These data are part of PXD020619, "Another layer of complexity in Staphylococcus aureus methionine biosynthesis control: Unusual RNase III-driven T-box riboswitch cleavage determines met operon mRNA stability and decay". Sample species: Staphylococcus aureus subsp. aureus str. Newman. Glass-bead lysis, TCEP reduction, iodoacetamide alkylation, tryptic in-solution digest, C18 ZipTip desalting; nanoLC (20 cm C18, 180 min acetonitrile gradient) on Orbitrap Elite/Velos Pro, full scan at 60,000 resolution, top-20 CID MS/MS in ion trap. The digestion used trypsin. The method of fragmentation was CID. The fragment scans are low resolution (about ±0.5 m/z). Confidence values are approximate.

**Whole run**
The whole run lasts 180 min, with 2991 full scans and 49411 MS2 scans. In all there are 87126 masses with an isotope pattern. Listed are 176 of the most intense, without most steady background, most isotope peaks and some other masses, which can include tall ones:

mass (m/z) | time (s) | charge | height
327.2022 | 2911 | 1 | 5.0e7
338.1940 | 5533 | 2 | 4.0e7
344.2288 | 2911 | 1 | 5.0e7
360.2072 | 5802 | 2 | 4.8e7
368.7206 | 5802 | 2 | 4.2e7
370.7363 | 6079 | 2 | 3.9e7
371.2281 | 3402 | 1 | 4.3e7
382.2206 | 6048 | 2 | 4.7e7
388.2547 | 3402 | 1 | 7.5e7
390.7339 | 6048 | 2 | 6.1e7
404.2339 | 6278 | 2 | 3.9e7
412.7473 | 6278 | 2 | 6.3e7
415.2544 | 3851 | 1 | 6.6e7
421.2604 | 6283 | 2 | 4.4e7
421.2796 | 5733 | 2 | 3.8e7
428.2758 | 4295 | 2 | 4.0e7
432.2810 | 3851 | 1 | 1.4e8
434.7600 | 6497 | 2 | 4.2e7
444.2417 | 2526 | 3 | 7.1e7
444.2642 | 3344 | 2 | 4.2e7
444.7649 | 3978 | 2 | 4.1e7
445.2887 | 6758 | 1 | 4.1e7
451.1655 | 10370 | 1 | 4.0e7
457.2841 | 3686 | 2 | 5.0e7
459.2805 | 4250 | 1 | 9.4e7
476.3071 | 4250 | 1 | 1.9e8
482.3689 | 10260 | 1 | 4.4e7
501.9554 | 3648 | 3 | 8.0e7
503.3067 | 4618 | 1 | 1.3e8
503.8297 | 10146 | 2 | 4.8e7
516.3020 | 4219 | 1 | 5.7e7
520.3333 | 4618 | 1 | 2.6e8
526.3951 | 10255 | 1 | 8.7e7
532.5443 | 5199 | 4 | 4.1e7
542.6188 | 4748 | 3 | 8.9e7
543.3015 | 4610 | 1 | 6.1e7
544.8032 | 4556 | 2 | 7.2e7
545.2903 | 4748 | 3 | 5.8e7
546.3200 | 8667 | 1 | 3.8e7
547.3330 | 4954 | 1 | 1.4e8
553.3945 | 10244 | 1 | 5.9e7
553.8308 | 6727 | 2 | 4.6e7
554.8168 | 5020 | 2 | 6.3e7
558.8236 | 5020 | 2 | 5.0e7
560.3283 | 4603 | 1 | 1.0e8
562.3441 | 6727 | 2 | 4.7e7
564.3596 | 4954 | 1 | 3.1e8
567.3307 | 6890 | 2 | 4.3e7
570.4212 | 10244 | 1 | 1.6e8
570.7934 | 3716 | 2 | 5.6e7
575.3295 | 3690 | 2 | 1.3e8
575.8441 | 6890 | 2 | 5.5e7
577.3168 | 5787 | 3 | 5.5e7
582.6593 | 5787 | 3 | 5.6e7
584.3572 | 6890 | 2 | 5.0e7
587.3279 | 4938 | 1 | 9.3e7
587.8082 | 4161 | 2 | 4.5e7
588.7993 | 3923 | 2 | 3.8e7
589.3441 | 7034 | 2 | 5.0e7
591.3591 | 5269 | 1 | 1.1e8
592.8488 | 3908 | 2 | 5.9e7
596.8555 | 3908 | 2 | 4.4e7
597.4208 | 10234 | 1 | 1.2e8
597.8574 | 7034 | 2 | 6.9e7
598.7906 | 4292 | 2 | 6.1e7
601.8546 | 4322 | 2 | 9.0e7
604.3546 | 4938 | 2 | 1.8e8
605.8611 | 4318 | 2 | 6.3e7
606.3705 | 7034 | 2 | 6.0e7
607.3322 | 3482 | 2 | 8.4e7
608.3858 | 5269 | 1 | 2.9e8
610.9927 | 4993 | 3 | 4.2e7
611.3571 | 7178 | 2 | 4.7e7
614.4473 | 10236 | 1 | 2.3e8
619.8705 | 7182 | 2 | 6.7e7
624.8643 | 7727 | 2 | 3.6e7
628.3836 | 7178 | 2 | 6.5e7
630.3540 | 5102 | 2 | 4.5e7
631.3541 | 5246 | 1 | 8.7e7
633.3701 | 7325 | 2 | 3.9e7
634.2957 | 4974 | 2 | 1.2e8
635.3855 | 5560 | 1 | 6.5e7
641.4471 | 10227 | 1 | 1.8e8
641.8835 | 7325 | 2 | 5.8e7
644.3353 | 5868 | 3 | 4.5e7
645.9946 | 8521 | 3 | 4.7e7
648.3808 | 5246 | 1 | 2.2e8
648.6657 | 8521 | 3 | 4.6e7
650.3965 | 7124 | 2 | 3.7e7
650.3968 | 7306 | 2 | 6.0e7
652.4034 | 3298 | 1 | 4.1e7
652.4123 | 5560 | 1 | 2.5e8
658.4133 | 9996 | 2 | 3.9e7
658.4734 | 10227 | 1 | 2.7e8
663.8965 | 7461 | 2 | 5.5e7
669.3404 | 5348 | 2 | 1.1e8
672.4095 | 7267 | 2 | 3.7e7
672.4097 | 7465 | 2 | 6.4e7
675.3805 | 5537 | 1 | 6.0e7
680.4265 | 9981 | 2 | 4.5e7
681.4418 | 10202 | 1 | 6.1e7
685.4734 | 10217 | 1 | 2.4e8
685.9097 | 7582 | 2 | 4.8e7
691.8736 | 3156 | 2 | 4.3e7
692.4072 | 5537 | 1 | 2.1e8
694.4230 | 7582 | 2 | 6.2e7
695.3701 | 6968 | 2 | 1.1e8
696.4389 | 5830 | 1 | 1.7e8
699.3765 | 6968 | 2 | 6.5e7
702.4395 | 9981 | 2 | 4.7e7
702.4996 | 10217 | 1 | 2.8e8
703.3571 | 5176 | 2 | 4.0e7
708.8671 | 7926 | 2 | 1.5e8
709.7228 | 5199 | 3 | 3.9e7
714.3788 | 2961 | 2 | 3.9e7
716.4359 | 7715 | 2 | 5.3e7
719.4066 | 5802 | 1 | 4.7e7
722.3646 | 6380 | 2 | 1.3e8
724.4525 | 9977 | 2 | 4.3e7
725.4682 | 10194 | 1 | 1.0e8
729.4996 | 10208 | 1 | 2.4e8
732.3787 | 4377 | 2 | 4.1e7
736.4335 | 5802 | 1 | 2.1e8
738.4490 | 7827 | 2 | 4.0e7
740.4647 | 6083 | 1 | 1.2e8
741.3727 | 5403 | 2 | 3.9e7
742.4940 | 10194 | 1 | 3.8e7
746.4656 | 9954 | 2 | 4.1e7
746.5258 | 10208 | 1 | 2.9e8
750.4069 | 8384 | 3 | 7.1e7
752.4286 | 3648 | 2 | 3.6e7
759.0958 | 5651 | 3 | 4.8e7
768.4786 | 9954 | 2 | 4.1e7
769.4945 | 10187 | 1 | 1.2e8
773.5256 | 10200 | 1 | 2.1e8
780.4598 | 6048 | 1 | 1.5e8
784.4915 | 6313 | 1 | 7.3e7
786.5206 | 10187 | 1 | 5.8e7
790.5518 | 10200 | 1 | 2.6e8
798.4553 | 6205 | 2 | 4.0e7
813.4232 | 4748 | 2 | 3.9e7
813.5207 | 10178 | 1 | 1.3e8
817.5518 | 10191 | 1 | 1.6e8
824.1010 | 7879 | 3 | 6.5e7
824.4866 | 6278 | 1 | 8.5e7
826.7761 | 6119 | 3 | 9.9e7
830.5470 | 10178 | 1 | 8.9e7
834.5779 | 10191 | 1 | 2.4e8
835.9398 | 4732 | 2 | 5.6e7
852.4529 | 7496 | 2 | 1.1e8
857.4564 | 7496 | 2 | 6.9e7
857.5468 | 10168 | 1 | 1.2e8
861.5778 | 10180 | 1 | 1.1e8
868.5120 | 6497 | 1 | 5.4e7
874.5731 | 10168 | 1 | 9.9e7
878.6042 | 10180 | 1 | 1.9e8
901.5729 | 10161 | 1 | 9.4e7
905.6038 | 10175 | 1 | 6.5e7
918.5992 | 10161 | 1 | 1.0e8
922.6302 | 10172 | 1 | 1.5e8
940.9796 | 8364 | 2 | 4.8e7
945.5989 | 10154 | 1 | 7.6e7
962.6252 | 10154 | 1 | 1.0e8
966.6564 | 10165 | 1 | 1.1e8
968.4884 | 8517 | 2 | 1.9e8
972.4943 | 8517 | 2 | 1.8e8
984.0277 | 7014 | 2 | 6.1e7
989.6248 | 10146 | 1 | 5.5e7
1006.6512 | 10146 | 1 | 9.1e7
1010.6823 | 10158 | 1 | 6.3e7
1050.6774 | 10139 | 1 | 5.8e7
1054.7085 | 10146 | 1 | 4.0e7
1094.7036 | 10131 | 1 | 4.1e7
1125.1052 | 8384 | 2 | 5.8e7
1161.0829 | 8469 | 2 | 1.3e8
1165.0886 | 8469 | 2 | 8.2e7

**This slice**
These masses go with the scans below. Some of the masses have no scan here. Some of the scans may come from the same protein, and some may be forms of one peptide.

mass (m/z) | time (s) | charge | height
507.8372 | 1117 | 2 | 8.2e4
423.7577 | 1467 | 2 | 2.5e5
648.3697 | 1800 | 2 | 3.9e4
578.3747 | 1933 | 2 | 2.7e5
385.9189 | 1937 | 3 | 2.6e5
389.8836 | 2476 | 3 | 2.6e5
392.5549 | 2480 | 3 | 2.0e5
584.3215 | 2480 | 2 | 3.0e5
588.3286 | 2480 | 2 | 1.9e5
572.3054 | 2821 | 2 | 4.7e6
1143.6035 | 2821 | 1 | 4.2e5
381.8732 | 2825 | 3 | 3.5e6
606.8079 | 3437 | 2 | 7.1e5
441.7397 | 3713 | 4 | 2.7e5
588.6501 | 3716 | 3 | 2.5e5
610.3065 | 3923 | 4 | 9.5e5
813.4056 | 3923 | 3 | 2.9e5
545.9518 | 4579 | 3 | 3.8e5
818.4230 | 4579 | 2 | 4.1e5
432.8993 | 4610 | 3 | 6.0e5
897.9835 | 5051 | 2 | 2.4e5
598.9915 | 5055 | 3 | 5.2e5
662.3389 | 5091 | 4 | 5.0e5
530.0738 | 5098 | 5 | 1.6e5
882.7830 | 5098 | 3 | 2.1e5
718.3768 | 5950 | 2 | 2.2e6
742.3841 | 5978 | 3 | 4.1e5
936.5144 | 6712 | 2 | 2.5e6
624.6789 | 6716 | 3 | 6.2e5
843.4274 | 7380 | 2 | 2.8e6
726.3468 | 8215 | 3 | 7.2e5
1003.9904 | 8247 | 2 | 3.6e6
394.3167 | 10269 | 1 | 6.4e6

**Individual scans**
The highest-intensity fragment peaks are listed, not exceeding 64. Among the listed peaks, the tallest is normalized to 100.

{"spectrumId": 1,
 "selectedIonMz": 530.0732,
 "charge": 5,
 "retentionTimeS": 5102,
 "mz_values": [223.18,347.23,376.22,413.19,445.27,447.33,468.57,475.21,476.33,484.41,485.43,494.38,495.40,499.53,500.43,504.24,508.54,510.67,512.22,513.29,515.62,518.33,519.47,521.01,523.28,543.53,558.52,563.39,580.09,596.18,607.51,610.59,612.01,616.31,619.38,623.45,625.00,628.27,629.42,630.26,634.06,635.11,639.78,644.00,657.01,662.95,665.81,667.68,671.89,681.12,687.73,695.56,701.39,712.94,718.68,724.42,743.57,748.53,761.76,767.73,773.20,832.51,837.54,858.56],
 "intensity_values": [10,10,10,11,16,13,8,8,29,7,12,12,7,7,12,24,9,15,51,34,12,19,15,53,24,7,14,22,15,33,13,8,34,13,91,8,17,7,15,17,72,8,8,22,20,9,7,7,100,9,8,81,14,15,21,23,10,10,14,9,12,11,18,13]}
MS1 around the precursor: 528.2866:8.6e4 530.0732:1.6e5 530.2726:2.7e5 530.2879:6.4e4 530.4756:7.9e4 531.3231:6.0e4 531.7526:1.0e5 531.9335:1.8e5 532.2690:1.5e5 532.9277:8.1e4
What each peak is:
m/z 671.89: b17(3+)
m/z 634.06: b16(3+) or y6
m/z 596.18: b15(3+)
m/z 476.33: y4
m/z 563.39: y5
m/z 347.23: y3
m/z 748.53: y7
m/z 639.78: b11(2+)
Shortlist:
#1 IAELDKQIDHDQHELLNASELSK (very likely)
Source protein: Aminoacyltransferase FemB (femB, P0A0A8)

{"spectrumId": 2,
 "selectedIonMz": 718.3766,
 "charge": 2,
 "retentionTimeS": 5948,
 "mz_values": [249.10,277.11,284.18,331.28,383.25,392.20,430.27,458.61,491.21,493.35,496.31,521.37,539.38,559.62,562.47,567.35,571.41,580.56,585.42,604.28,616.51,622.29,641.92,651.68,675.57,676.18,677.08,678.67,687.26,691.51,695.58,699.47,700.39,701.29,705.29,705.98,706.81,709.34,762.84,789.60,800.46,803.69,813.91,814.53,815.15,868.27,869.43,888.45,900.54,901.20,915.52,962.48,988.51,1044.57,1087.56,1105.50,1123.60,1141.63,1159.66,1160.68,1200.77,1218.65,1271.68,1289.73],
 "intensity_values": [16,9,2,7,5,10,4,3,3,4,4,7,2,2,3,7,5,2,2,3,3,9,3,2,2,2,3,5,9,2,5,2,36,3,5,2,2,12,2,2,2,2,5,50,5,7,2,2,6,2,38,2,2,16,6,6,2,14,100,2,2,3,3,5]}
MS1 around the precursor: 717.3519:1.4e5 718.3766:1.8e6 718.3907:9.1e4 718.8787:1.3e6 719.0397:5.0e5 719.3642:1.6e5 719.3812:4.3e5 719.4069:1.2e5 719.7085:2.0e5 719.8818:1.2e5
What each peak is:
m/z 1159.66: y10
m/z 814.53: y7
m/z 915.52: y8
m/z 249.10: a2
m/z 1044.57: y9
m/z 1141.63: y10-H2O
m/z 709.34: precursor-H2O(2+)
m/z 392.20: b3
m/z 622.29: b5
m/z 277.11: b2
m/z 331.28: y3
m/z 521.37: b4
m/z 1105.50: b9
m/z 1087.56: b9-H2O
m/z 1289.73: b11
m/z 705.29: b6-H2O
m/z 493.35: a4
m/z 430.27: y4
m/z 1218.65: b10
m/z 604.28: b5-H2O
m/z 1271.68: b11-H2O
m/z 616.51: y5
m/z 988.51: b8-H2O
m/z 1160.68: y10 isotope
Shortlist:
#1 YIDETTPWVLAK (near certain)
Source protein: Methionine--tRNA ligase (metG, P67578)

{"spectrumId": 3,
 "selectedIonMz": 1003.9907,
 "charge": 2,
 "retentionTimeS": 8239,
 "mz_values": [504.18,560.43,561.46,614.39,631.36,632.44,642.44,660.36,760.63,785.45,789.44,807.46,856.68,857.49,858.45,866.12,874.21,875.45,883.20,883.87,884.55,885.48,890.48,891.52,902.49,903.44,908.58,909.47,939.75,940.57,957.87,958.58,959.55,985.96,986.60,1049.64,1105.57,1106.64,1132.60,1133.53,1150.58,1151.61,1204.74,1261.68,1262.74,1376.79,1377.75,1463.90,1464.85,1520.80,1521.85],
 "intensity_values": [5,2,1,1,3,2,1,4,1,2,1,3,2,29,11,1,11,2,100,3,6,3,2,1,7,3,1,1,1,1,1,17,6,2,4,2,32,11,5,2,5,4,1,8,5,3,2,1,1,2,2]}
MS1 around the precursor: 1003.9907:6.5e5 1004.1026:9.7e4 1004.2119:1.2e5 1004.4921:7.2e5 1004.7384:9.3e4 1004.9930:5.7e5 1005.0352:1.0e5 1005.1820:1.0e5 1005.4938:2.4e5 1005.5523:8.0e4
What each peak is:
m/z 883.20: y16(2+)
m/z 1105.57: y9
m/z 857.49: y7
m/z 958.58: y8
m/z 874.21: y16-H2O(2+)
m/z 858.45: y7 isotope
m/z 1106.64: y9 isotope
m/z 1261.68: y11
m/z 902.49: b9
m/z 959.55: y8 isotope
m/z 884.55: b9-H2O
m/z 1132.60: b11-H2O
m/z 1150.58: b11
m/z 1262.74: y11 isotope
m/z 1151.61: b11 isotope
m/z 903.44: b9 isotope
m/z 1133.53: b11-H2O isotope
m/z 560.43: y4
m/z 1520.80: y14
m/z 1049.64: b10
m/z 1521.85: y14 isotope
Shortlist:
#1 ELPFGSDGVFTPEAFVER(+10) (near certain)
Source protein: Methionine--tRNA ligase (metG, P67578)

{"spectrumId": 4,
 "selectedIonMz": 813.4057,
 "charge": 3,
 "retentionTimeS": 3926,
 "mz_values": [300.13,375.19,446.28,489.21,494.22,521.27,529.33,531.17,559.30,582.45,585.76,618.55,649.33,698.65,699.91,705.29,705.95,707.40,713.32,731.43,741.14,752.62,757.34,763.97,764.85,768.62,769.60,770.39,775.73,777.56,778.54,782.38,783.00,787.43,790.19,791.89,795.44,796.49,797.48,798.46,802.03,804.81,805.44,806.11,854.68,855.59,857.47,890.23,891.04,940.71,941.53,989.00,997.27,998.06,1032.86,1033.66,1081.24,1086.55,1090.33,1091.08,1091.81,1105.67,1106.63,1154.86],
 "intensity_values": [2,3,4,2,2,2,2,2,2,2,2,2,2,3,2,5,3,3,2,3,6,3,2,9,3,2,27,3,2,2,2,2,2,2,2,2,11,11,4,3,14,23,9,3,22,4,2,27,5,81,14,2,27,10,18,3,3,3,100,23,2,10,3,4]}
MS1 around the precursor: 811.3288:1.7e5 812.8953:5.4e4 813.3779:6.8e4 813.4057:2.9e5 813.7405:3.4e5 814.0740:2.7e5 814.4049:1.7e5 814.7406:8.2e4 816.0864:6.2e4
What each peak is:
m/z 1090.33: y21(2+)
m/z 940.71: y18(2+)
m/z 997.27: y19(2+) or b20-H2O(2+)
m/z 890.23: y17(2+)
m/z 769.60: y6 or y14(2+)
m/z 804.81: y15(2+)
m/z 854.68: y16(2+)
m/z 1032.86: y20(2+)
m/z 763.97: y22-H2O(3+)
m/z 741.14: y13(2+)
m/z 446.28: b4
m/z 375.19: b3
m/z 731.43: b7
m/z 559.30: b5
Shortlist:
#1 MQDAITAVAGASSNTNHPMLRPR (near certain)
Source protein: ATP synthase gamma chain (atpG, A6QIU8)

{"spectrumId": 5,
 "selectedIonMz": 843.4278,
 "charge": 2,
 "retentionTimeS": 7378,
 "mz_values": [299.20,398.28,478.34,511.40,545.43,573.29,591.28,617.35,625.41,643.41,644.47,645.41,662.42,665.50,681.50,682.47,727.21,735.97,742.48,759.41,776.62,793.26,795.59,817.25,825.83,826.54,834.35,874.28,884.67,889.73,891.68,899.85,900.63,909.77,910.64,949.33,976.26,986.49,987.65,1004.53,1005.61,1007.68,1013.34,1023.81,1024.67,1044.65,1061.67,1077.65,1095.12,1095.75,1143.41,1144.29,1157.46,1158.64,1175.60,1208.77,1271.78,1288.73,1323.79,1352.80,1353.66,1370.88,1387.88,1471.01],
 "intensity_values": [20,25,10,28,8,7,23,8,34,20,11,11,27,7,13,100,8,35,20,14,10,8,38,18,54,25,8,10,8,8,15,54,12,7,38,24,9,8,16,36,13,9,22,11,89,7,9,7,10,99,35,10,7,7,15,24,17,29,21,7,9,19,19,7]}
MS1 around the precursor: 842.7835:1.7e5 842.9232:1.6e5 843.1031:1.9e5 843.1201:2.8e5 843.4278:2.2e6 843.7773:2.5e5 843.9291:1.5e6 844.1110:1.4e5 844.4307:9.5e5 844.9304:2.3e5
What each peak is:
m/z 682.47: y6
m/z 1095.75: y10
m/z 1024.67: y9
m/z 795.59: y7
m/z 910.64: y8
m/z 1004.53: b9
m/z 735.97: y13(2+)
m/z 625.41: y5
m/z 1288.73: b12
m/z 511.40: y4
m/z 662.42: b6
m/z 398.28: y3
m/z 1208.77: y11
m/z 591.28: b5
m/z 1323.79: y12
m/z 299.20: y2
m/z 1387.88: b13
m/z 1271.78: b12-NH3
m/z 1175.60: b11
m/z 759.41: b7-NH3
m/z 1005.61: b9 isotope
m/z 645.41: b6-NH3
m/z 478.34: b4
m/z 1061.67: b10
m/z 1007.68: y9-NH3
m/z 834.35: precursor-H2O(2+)
m/z 793.26: y14(2+)
m/z 986.49: b9-H2O
m/z 727.21: y13-H2O(2+)
m/z 1158.64: b11-NH3
m/z 1044.65: b10-NH3
m/z 573.29: b5-H2O
m/z 665.50: y6-NH3
m/z 1471.01: y13
m/z 1077.65: y10-H2O
Shortlist:
#1 TNFDLANDLGNLVNR(+10) (near certain)
Source protein: Methionine--tRNA ligase (metG, P67578)

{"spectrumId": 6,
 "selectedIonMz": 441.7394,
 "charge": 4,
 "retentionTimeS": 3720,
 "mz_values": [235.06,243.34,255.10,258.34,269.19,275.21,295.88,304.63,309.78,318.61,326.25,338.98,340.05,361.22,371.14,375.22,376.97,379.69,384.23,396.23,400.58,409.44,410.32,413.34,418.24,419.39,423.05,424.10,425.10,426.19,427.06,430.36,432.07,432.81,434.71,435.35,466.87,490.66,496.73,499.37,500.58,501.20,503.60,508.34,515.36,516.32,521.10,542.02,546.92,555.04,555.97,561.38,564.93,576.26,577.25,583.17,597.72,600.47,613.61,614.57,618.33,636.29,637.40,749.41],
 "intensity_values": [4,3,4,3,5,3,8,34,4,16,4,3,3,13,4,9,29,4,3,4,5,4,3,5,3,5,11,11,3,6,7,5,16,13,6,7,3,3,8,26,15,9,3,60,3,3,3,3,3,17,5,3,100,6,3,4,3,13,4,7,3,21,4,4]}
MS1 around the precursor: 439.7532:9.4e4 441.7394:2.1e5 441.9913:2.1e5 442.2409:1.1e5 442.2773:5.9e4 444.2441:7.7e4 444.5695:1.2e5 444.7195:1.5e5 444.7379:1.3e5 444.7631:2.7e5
What each peak is:
m/z 564.93: y9(2+)
m/z 508.34: y8(2+)
m/z 376.97: y9(3+)
m/z 499.37: y4-NH3 or y8-H2O(2+)
m/z 636.29: b5
m/z 318.61: b5(2+)
m/z 600.47: y10(2+)
m/z 375.22: b6(2+)
m/z 637.40: b5 isotope
m/z 749.41: b6
m/z 516.32: y4
m/z 275.21: y2
m/z 418.24: b3
Shortlist:
#1 C(cam)KEFALEQIELQKK (near certain)
Source protein: Isoleucine--tRNA ligase (ileS, A6QG93)

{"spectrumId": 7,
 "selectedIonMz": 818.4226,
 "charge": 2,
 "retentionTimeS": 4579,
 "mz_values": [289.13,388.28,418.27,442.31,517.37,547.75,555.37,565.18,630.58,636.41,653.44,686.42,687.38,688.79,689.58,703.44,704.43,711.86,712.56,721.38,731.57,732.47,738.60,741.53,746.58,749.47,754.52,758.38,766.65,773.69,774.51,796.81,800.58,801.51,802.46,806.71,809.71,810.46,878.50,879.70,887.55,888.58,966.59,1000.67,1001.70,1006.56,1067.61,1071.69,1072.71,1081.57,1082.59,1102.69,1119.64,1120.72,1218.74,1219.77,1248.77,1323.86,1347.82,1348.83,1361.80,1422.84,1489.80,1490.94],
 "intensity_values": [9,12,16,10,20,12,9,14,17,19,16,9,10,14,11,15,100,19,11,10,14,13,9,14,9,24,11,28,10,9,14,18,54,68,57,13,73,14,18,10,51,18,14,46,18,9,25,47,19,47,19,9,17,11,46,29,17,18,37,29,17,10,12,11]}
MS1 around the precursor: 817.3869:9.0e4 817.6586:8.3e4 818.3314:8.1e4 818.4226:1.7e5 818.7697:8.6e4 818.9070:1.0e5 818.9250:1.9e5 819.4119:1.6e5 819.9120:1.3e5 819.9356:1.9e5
Relative to scan 6, this peptide measures about 128.10 Da lighter. The peaks in common include scan 6's b3, b5 and b6. Moved by the same mass: scan 6's y4 to 388.28 (y3 here).
What each peak is:
m/z 809.71: precursor-H2O(2+)
m/z 887.55: y7
m/z 1071.69: y9
m/z 1000.67: y8
m/z 1218.74: y10
m/z 1347.82: y11
m/z 1219.77: y10 isotope
m/z 1348.83: y11 isotope
m/z 758.38: y6
m/z 749.47: b6
m/z 517.37: y4
m/z 636.41: b5
m/z 1072.71: y9 isotope
m/z 888.58: y7 isotope
m/z 1001.70: y8 isotope
m/z 878.50: b7
m/z 1248.77: b10
m/z 1361.80: b11
m/z 1119.64: b9
m/z 630.58: y5
m/z 418.27: b3
m/z 741.53: y6-NH3
m/z 565.18: b4
m/z 1489.80: b12
m/z 388.28: y3
m/z 1120.72: b9 isotope
m/z 1490.94: b12 isotope
m/z 879.70: b7 isotope
m/z 1102.69: b9-NH3
m/z 738.60: y12(2+)
m/z 289.13: b2
m/z 1006.56: b8
Shortlist:
#1 C(cam)KEFALEQIELQK (near certain)
Source protein: Isoleucine--tRNA ligase (ileS, A6QG93)

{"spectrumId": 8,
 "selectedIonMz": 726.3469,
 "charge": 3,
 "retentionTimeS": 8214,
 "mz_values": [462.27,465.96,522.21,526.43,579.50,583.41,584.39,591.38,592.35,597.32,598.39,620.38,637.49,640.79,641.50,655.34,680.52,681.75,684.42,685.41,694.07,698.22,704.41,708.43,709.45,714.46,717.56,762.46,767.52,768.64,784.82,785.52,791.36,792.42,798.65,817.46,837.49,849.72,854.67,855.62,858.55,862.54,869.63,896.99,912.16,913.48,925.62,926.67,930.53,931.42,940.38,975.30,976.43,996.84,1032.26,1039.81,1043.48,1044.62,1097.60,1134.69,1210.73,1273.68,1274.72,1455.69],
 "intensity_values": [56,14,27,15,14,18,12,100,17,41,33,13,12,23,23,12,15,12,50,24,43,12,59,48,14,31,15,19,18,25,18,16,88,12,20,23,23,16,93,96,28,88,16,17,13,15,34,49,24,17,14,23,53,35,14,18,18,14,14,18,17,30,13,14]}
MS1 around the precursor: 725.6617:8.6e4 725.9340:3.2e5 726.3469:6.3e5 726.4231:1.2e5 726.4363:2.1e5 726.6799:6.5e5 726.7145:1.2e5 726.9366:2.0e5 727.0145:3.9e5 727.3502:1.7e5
What each peak is:
m/z 591.38: y4
m/z 791.36: y6
m/z 704.41: y5
m/z 462.27: y3
m/z 694.07: b13(2+)
m/z 996.84: y17(2+)
m/z 1273.68: b12
m/z 858.55: b16(2+)
m/z 930.53: b9
m/z 817.46: b8
m/z 1043.48: b10
m/z 1134.69: y9
m/z 592.35: y4 isotope
m/z 931.42: b9 isotope
m/z 849.72: b16-H2O(2+)
m/z 1044.62: b10 isotope
m/z 1032.26: y18(2+)
m/z 465.96: b9(2+)
m/z 1274.72: b12 isotope
m/z 637.49: b12(2+)
m/z 792.42: y6 isotope
Shortlist:
#1 NATDNATELIDDLSLEYNR(+10) (near certain)
Source protein: ATP synthase gamma chain (atpG, A6QIU8)

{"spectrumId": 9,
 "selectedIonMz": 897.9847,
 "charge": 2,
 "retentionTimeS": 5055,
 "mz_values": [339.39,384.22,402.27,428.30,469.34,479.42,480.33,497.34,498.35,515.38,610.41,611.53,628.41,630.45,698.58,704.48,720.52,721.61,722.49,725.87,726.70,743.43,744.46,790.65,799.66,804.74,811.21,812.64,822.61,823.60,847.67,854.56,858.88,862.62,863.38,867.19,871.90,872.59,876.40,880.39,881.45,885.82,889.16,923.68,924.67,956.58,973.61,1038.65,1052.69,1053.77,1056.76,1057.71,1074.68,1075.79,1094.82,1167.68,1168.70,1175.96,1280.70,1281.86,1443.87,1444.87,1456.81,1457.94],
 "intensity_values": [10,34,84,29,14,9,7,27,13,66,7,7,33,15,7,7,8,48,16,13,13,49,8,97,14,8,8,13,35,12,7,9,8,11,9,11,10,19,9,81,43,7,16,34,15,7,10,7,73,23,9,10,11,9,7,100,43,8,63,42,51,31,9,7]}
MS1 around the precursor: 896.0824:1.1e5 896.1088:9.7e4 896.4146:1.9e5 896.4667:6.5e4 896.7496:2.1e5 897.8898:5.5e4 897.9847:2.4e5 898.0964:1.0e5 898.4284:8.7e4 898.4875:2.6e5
What each peak is:
m/z 1167.68: y10
m/z 790.65: y13(2+)
m/z 1052.69: y9
m/z 515.38: b4
m/z 1280.70: y11
m/z 1443.87: y12
m/z 743.43: b6
m/z 721.61: y6
m/z 1168.70: y10 isotope
m/z 1281.86: y11 isotope
m/z 822.61: y7
m/z 923.68: y8
m/z 628.41: b5
m/z 1444.87: y12 isotope
m/z 497.34: b4-H2O
m/z 1053.77: y9 isotope
m/z 872.59: b7
m/z 889.16: precursor-H2O(2+)
m/z 924.67: y8 isotope
m/z 823.60: y7 isotope
m/z 1074.68: b9
m/z 973.61: b8
m/z 339.39: y3
m/z 1456.81: b12
m/z 854.56: b7-H2O
m/z 1075.79: b9 isotope
m/z 744.46: b6 isotope
m/z 704.48: y6-NH3
m/z 610.41: b5-H2O
m/z 847.67: y14(2+)
m/z 956.58: b8-NH3
m/z 1457.94: b12 isotope
Shortlist:
#1 TNK(+8)YIDETTPWVLAK(+8) (near certain)
Source protein: Methionine--tRNA ligase (metG, P67578)

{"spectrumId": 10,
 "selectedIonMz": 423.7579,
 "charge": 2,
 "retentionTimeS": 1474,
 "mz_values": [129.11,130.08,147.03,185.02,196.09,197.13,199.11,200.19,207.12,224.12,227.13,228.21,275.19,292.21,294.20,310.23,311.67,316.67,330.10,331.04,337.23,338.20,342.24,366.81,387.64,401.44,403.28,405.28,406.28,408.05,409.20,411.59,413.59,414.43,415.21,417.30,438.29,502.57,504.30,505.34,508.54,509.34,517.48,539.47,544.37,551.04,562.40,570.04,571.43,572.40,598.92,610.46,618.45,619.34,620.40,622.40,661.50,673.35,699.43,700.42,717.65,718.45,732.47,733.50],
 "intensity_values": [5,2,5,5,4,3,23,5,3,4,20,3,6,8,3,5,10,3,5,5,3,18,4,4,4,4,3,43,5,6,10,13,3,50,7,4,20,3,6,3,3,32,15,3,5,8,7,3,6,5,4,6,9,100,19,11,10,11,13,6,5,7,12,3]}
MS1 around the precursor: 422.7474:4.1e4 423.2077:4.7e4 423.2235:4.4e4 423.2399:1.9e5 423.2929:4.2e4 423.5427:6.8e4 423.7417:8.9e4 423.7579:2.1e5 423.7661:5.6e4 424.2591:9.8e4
What each peak is:
m/z 414.43: precursor-H2O(2+)
m/z 509.34: y4
m/z 438.29: y3
m/z 338.20: b3
m/z 622.40: y5
m/z 409.20: b4
m/z 311.67: y5(2+)
m/z 718.45: y6-NH3
m/z 275.19: y2
m/z 700.42: b6
m/z 310.23: a3
m/z 129.11: y1-H2O
m/z 147.03: y1
m/z 207.12: b2-H2O
Shortlist:
#1 (pyro)-QLLAYKK (very likely)
Source protein: Large ribosomal subunit protein bL35 (rpmI, A6QHL3)

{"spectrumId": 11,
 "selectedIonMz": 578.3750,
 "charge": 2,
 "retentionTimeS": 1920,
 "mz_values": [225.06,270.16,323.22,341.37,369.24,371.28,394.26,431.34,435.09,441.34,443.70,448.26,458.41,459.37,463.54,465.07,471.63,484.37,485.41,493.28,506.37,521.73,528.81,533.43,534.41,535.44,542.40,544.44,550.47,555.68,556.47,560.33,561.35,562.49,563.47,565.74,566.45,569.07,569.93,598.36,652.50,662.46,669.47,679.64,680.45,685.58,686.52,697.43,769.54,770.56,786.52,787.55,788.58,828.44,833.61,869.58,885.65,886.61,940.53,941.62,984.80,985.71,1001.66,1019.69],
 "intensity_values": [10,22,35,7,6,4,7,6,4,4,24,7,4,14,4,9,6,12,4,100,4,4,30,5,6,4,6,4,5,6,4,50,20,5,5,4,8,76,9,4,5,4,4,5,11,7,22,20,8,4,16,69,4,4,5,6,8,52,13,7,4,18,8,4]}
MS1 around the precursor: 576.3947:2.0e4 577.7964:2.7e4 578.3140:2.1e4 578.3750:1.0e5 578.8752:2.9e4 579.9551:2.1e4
What each peak is:
m/z 493.28: y9(2+)
m/z 569.07: precursor-H2O(2+)
m/z 787.55: y7
m/z 886.61: y8
m/z 323.22: y3
m/z 528.81: y10(2+)
m/z 443.70: y8(2+)
m/z 270.16: b3
m/z 686.52: y6
m/z 697.43: b7
m/z 985.71: y9
m/z 459.37: y4
m/z 484.37: y9-H2O(2+)
m/z 680.45: b7-NH3
m/z 769.54: y7-H2O
m/z 566.45: b6-H2O
m/z 1001.66: b10
m/z 341.37: a4
m/z 394.26: y7(2+)
m/z 369.24: b4
m/z 869.58: y8-NH3
m/z 833.61: b8
m/z 441.34: y4-H2O
m/z 788.58: y7 isotope
Shortlist:
#1 VAVVTNLK(+8)PAK(+8) (near certain)
Source protein: Methionine--tRNA ligase (metG, P67578)

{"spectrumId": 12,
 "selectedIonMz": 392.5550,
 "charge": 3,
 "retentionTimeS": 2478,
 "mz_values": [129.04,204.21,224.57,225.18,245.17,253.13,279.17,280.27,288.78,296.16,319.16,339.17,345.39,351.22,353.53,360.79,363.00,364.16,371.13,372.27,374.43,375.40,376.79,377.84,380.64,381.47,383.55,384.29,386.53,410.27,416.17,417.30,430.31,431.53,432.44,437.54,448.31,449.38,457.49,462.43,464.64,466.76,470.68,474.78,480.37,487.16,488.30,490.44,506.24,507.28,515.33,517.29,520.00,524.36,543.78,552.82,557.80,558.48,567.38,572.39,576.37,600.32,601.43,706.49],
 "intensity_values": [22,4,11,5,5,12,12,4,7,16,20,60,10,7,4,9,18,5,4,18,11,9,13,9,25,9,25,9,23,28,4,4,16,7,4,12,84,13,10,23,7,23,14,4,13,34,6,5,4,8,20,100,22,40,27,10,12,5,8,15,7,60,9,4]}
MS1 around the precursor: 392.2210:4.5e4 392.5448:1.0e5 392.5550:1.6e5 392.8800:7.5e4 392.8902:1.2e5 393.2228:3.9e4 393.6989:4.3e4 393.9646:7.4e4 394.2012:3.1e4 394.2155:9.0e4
What each peak is:
m/z 517.29: y9(2+)
m/z 339.17: b4-H2O
m/z 410.27: y7(2+)
m/z 466.76: y8(2+)
m/z 296.16: y5(2+)
m/z 552.82: y10(2+)
m/z 567.38: b6-H2O
m/z 706.49: y6
Shortlist:
#1 AATIIDAEHVK(+8) (near certain)
Source protein: Methionine--tRNA ligase (metG, P67578)

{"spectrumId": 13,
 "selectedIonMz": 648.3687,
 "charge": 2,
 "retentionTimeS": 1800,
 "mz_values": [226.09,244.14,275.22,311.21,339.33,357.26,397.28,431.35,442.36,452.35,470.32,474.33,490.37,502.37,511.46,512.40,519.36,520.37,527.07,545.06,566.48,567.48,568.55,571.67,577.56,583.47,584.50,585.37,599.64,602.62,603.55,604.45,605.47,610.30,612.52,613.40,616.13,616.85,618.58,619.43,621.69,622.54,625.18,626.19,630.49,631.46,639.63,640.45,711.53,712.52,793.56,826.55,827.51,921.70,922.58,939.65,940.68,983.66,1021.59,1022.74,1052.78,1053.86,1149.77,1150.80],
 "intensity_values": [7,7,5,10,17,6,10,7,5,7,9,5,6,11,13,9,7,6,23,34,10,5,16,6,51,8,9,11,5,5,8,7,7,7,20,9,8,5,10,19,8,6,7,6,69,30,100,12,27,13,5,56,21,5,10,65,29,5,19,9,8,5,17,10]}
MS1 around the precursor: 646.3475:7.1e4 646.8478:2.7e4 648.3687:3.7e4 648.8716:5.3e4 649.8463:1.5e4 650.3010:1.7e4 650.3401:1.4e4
Compared with scan 12, the neutral mass is about 120.08 Da heavier. Shifted by that mass, divided by the ion's charge: that scan's y6 to 826.55 (y7 here), y8(2+) to 527.07 (y9(2+) here), y9(2+) to 577.56 (y10(2+) here).
What each peak is:
m/z 639.63: precursor-H2O(2+)
m/z 939.65: y8
m/z 826.55: y7
m/z 577.56: y10(2+)
m/z 940.68: y8 isotope
m/z 711.53: y6
m/z 527.07: y9(2+)
m/z 827.51: y7 isotope
m/z 1021.59: b10
m/z 339.33: b4-H2O
m/z 1149.77: b11
m/z 568.55: y10-H2O(2+)
m/z 712.52: y6 isotope
m/z 511.46: y4
m/z 640.45: y5
m/z 585.37: b6
m/z 922.58: b9
m/z 1150.80: b11 isotope
m/z 470.32: b5 or y8(2+)
m/z 1022.74: b10 isotope
m/z 1052.78: y9
m/z 226.09: b3-H2O
m/z 452.35: b5-H2O
m/z 244.14: b3
m/z 275.22: y2
m/z 1053.86: y9 isotope
m/z 921.70: y8-H2O
m/z 442.36: a5
Shortlist:
#1 AATIIDAEHVKK (near certain)
Source protein: Methionine--tRNA ligase (metG, P67578)

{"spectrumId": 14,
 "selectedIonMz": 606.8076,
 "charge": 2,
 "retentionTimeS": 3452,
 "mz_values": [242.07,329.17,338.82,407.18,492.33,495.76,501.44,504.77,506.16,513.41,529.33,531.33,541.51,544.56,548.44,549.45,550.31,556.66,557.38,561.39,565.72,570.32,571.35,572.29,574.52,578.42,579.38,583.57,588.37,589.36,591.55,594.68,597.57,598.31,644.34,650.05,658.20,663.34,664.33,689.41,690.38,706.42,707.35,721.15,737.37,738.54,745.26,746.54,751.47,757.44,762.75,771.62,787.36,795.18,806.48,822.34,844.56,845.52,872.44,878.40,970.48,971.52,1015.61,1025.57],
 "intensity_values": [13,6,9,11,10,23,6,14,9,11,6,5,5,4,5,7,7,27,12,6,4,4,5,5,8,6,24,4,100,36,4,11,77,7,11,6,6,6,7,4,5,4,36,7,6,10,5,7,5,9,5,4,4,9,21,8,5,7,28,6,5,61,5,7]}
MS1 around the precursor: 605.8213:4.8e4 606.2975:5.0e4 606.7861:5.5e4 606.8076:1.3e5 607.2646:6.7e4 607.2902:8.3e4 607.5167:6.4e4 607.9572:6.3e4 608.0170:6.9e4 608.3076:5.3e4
What each peak is:
m/z 597.57: precursor-H2O(2+)
m/z 971.52: y8
m/z 872.44: y7
m/z 242.07: b2
m/z 644.34: y5
m/z 757.44: y6
m/z 529.33: y4
Shortlist:
#1 IQVDLDSEQR(+10) (near certain)
Source protein: Methionine--tRNA ligase (metG, P67578)

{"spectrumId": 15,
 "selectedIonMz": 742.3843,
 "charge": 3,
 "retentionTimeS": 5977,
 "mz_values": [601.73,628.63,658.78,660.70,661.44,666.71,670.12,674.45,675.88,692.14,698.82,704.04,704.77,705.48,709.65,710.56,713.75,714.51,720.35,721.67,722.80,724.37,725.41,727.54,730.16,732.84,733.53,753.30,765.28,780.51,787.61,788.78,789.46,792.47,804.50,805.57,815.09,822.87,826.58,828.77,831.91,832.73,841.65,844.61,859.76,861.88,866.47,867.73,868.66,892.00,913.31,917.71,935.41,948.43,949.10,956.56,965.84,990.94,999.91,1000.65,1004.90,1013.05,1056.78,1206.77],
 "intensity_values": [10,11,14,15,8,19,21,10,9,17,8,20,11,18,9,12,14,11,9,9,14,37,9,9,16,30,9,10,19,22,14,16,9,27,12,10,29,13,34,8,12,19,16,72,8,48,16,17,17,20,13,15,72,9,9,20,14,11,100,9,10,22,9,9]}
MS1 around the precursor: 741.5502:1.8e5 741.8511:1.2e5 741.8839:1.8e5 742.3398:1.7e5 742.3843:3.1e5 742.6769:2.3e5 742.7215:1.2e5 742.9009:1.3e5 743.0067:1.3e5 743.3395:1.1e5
What each peak is:
m/z 999.91: y16(2+)
m/z 935.41: y15(2+)
m/z 861.88: y14(2+)
m/z 826.58: y7-NH3
m/z 780.51: y13(2+)
m/z 722.80: y12(2+)
m/z 658.78: y11(2+)
m/z 1056.78: y17(2+)
Shortlist:
#1 LLEFYDQNPDFIQPPSR(+10)K(+8) (near certain)
Source protein: Methionine--tRNA ligase (metG, P67578)

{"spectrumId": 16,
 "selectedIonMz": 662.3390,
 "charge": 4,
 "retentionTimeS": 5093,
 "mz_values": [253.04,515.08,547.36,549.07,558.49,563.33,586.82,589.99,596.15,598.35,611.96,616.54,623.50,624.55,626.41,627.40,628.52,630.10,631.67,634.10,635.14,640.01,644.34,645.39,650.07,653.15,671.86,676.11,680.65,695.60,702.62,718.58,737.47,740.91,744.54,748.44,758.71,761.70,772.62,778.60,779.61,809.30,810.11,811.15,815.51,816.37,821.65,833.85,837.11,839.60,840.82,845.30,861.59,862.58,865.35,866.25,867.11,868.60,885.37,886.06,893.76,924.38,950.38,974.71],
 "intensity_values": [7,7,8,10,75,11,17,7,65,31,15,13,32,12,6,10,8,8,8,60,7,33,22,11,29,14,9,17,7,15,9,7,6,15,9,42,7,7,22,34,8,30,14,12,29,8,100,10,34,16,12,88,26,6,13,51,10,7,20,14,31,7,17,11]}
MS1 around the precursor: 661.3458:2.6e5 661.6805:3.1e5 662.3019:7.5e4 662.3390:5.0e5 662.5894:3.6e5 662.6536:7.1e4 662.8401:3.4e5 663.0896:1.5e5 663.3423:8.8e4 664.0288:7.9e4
The same neutral mass as scan 1, at another charge and at about the same time. Recurring here: scan 1's b11(2+), b15(3+), b17(3+), y5 and y7.
What each peak is:
m/z 821.65: y21(3+)
m/z 845.30: y22(3+)
m/z 558.49: b14(3+)
m/z 596.15: b15(3+)
m/z 634.10: b16(3+) or y6
m/z 748.44: y7
m/z 778.60: y20(3+)
m/z 837.11: b14(2+)
m/z 640.01: b11(2+)
m/z 893.76: b15(2+)
m/z 861.59: y8
m/z 772.62: b13(2+)
m/z 950.38: b16(2+)
m/z 740.91: y19(3+)
m/z 563.33: y5
m/z 974.71: y9
m/z 702.62: y18(3+)
m/z 671.86: b17(3+)
m/z 868.60: y15(2+)
m/z 862.58: y8 isotope
Shortlist:
#1 IAELDKQIDHDQHELLNASELSK (near certain)
Source protein: Aminoacyltransferase FemB (femB, P0A0A8)

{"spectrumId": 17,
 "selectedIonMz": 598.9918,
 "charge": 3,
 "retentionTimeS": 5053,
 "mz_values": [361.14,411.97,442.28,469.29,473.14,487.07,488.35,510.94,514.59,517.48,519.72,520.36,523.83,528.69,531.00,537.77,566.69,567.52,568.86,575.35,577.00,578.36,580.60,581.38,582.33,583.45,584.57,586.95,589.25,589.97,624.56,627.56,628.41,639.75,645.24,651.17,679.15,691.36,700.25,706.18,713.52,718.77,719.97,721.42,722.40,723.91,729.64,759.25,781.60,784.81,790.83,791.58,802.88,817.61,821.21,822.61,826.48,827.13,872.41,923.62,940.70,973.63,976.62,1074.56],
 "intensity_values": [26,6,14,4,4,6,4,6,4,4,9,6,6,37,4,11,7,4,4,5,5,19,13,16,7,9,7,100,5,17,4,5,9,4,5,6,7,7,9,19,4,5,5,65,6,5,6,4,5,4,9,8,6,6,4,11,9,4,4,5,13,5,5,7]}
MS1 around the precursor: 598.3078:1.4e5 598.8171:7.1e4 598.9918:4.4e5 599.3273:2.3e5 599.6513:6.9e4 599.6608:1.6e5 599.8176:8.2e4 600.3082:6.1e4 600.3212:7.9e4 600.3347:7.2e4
The same neutral mass as scan 9, at another charge and at about the same time. Recurring here: scan 9's b5, b7, b8, b9, y6, y7, y8 and y13(2+).
What each peak is:
m/z 721.42: y6
m/z 528.69: b9-H2O(2+)
m/z 361.14: y6(2+)
m/z 537.77: b9(2+)
m/z 822.61: y7
m/z 628.41: b5
m/z 790.83: y13(2+)
m/z 1074.56: b9
m/z 411.97: y7(2+)
m/z 973.63: b8
m/z 923.62: y8
m/z 624.56: y5
m/z 872.41: b7
Shortlist:
#1 TNK(+8)YIDETTPWVLAK(+8) (near certain)
Source protein: Methionine--tRNA ligase (metG, P67578)

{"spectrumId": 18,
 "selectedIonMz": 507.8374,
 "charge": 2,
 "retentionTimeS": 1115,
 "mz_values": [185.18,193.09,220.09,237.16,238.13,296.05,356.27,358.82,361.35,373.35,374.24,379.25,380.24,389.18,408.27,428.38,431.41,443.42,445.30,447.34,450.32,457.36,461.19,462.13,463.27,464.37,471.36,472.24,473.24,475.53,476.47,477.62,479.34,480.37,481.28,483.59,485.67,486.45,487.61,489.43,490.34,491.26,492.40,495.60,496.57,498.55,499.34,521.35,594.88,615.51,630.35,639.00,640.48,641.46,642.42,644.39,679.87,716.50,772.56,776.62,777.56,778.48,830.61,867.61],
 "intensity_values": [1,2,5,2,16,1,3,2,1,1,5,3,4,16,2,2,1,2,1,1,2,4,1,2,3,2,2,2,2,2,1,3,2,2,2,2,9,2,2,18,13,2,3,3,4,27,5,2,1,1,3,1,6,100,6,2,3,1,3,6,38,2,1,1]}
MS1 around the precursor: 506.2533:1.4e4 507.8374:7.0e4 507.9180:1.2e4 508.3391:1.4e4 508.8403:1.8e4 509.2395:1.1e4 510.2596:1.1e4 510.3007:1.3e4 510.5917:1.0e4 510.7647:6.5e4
What each peak is:
m/z 641.46: y5
m/z 777.56: y6
m/z 498.55: precursor-H2O(2+)
m/z 238.13: b2
m/z 389.18: y6(2+)
m/z 642.42: y5 isotope
m/z 374.24: b3
m/z 220.09: b2-H2O
m/z 457.36: y7(2+)
m/z 356.27: b3-H2O
m/z 778.48: y6 isotope
m/z 471.36: b4
Shortlist:
#1 TK(+8)K(+8)PVIFR(+10) (near certain)
Source protein: Isoleucine--tRNA ligase (ileS, A6QG93)

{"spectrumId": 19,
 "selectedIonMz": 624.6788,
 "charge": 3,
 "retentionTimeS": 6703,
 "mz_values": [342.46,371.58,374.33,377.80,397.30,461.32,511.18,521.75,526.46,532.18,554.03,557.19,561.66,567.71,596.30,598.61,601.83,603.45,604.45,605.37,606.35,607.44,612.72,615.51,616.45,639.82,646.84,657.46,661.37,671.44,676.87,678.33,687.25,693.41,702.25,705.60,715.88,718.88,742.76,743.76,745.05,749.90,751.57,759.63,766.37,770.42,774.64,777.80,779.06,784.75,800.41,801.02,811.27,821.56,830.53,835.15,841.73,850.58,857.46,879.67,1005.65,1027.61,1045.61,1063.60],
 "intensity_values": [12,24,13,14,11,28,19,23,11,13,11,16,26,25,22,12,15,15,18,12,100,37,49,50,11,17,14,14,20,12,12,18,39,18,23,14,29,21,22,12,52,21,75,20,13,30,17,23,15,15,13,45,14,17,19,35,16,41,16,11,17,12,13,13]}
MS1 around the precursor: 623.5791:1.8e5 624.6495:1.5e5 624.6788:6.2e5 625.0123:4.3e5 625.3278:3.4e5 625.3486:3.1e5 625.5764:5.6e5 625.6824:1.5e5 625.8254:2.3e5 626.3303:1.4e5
What each peak is:
m/z 751.57: y15(2+)
m/z 801.02: y16(2+)
m/z 850.58: y17(2+)
m/z 835.15: b17(2+)
m/z 461.32: y5
m/z 749.90: b15(2+)
m/z 759.63: y8
m/z 830.53: y9
m/z 374.33: y4
m/z 554.03: y11(2+)
Shortlist:
#1 ATVVAPNLFEAGQLSGLGK (near certain)
Source protein: pyridoxal kinase (thiD, A0A0H3K777)

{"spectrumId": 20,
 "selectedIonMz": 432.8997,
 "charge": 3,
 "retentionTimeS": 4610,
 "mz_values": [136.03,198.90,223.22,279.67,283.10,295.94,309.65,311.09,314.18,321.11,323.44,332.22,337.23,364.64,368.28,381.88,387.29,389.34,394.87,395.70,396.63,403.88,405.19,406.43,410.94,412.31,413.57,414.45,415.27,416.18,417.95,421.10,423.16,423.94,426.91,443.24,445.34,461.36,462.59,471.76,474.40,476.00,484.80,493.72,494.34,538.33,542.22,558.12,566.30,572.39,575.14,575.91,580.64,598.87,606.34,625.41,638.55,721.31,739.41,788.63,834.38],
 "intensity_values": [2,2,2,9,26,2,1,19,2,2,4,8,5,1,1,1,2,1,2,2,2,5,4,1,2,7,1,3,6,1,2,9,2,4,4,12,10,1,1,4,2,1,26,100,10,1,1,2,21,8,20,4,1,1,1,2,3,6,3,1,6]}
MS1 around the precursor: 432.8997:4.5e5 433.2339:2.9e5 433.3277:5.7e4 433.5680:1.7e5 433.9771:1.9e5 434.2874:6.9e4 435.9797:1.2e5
What each peak is:
m/z 493.72: y9(2+)
m/z 484.80: y9-H2O(2+)
m/z 283.10: a2
m/z 566.30: y10-H2O(2+)
m/z 575.14: y10(2+)
m/z 311.09: b2
m/z 443.24: y8(2+)
m/z 445.34: y4
m/z 279.67: y5(2+)
m/z 332.22: y3
m/z 412.31: b3
m/z 834.38: b7-H2O
m/z 721.31: b6-H2O
m/z 337.23: y6(2+)
m/z 739.41: b6
m/z 223.22: y4(2+)
m/z 394.87: y7(2+)
Shortlist:
#1 FYTPDDIIGKK (near certain)
Source protein: Methionine--tRNA ligase (metG, P67578)

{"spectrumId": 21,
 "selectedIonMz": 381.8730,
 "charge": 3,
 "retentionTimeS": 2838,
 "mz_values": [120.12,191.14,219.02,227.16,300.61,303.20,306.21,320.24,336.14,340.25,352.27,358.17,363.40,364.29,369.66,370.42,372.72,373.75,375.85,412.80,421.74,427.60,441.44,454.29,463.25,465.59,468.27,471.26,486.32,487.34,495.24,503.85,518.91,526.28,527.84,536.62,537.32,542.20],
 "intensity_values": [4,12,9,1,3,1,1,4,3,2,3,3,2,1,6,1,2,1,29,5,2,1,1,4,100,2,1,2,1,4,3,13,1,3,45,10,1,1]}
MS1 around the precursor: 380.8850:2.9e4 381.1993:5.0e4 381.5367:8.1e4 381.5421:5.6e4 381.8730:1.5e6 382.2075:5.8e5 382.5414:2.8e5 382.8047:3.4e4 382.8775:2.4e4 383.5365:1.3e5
What each peak is:
m/z 463.25: y8(2+)
m/z 527.84: y9-H2O(2+)
m/z 375.85: precursor-H2O(3+)
m/z 191.14: a2
m/z 536.62: y9(2+)
m/z 219.02: b2
m/z 412.80: y7(2+)
m/z 320.24: b3
m/z 487.34: y4
m/z 120.12: immonium F
m/z 526.28: b5-H2O
m/z 495.24: b9(2+)
Shortlist:
#1 AFTSHLFANK(+8) (near certain)
Source protein: Large ribosomal subunit protein bL35 (rpmI, A6QHL3)

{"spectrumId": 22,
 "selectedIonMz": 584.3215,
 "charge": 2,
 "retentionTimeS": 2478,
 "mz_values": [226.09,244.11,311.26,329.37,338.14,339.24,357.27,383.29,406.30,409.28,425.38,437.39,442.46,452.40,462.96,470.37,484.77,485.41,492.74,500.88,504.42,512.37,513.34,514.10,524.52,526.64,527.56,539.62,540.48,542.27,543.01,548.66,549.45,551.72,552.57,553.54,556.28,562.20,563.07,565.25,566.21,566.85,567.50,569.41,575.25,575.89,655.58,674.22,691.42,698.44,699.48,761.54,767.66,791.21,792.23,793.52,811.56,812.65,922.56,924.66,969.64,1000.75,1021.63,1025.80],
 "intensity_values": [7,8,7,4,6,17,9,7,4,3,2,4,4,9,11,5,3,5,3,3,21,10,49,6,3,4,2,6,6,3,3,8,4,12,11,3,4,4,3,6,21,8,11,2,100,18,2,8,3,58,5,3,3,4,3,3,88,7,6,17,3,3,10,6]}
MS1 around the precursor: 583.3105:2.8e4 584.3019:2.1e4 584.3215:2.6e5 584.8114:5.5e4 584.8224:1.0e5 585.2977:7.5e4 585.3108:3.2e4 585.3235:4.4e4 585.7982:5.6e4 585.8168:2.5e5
Compared with scan 12, the neutral mass is about 8.01 Da lighter. Moved by the same mass, divided by the ion's charge: scan 12's y6 to 698.44, y7(2+) to 406.30, y8(2+) to 462.96, y9(2+) to 513.34.
What each peak is:
m/z 575.25: precursor-H2O(2+)
m/z 811.56: y7
m/z 698.44: y6
m/z 513.34: y9(2+)
m/z 504.42: y9-H2O(2+)
m/z 339.24: b4-H2O
m/z 924.66: y8
m/z 462.96: y8(2+)
m/z 567.50: b6-H2O
m/z 512.37: y4
m/z 1021.63: b10
m/z 357.27: b4
m/z 452.40: b5-H2O
m/z 244.11: b3
m/z 383.29: y3
m/z 812.65: y7 isotope
m/z 922.56: b9
m/z 699.48: y6 isotope
m/z 470.37: b5
m/z 406.30: y7(2+)
m/z 329.37: a4
m/z 793.52: y7-H2O
Shortlist:
#1 AATIIDAEHVK (near certain)
Source protein: Methionine--tRNA ligase (metG, P67578)

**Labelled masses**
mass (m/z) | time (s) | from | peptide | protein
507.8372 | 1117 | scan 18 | TK(+8)K(+8)PVIFR(+10) | ileS
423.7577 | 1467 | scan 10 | (pyro)-QLLAYKK | rpmI
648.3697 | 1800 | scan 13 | AATIIDAEHVKK | metG
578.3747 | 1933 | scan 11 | VAVVTNLK(+8)PAK(+8) | metG
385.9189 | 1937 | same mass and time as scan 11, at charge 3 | VAVVTNLK(+8)PAK(+8) | metG
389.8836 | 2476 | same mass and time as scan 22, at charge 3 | AATIIDAEHVK | metG
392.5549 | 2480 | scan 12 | AATIIDAEHVK(+8) | metG
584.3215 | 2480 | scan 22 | AATIIDAEHVK | metG
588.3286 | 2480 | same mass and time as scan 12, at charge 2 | AATIIDAEHVK(+8) | metG
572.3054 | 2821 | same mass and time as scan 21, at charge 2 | AFTSHLFANK(+8) | rpmI
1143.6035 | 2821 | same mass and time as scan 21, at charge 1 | AFTSHLFANK(+8) | rpmI
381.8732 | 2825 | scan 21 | AFTSHLFANK(+8) | rpmI
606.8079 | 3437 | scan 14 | IQVDLDSEQR(+10) | metG
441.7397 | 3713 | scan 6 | C(cam)KEFALEQIELQKK | ileS
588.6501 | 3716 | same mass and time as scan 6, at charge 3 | C(cam)KEFALEQIELQKK | ileS
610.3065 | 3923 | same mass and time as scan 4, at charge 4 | MQDAITAVAGASSNTNHPMLRPR | atpG
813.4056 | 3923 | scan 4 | MQDAITAVAGASSNTNHPMLRPR | atpG
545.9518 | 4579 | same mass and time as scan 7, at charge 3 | C(cam)KEFALEQIELQK | ileS
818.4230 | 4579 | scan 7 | C(cam)KEFALEQIELQK | ileS
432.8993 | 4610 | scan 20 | FYTPDDIIGKK | metG
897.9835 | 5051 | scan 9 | TNK(+8)YIDETTPWVLAK(+8) | metG
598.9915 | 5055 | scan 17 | TNK(+8)YIDETTPWVLAK(+8) | metG
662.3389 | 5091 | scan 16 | IAELDKQIDHDQHELLNASELSK | femB
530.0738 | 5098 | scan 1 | IAELDKQIDHDQHELLNASELSK | femB
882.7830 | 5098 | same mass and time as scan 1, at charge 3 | IAELDKQIDHDQHELLNASELSK | femB
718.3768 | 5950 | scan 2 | YIDETTPWVLAK | metG
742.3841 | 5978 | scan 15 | LLEFYDQNPDFIQPPSR(+10)K(+8) | metG
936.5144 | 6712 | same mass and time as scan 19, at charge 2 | ATVVAPNLFEAGQLSGLGK | thiD
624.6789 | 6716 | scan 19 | ATVVAPNLFEAGQLSGLGK | thiD
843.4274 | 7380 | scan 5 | TNFDLANDLGNLVNR(+10) | metG
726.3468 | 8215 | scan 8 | NATDNATELIDDLSLEYNR(+10) | atpG
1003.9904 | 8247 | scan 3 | ELPFGSDGVFTPEAFVER(+10) | metG
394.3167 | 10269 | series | likely an ethoxylated polymer, one of a series with steps of C2H4O | -

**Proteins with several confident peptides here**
- Scans 2, 3, 5, 9, 11, 12, 13, 14, 15, 17, 20 and 22: 10 peptides of Methionine--tRNA ligase (metG, P67578). These scans cover residues 181-198, 338-370, 431-445, 565-576, 583-592 and 601-622 of its 657 residues.
- Scans 4 and 8: 2 peptides of ATP synthase gamma chain (atpG, A6QIU8). These scans cover residues 49-71 and 249-267 of its 288 residues.
- Scans 6, 7 and 18: 3 peptides of Isoleucine--tRNA ligase (ileS, A6QG93). These scans cover residues 124-137 and 400-407 of its 917 residues.
- Scans 10 and 21: 2 peptides of Large ribosomal subunit protein bL35 (rpmI, A6QHL3). These scans cover residues 27-36 and 60-66 of its 66 residues.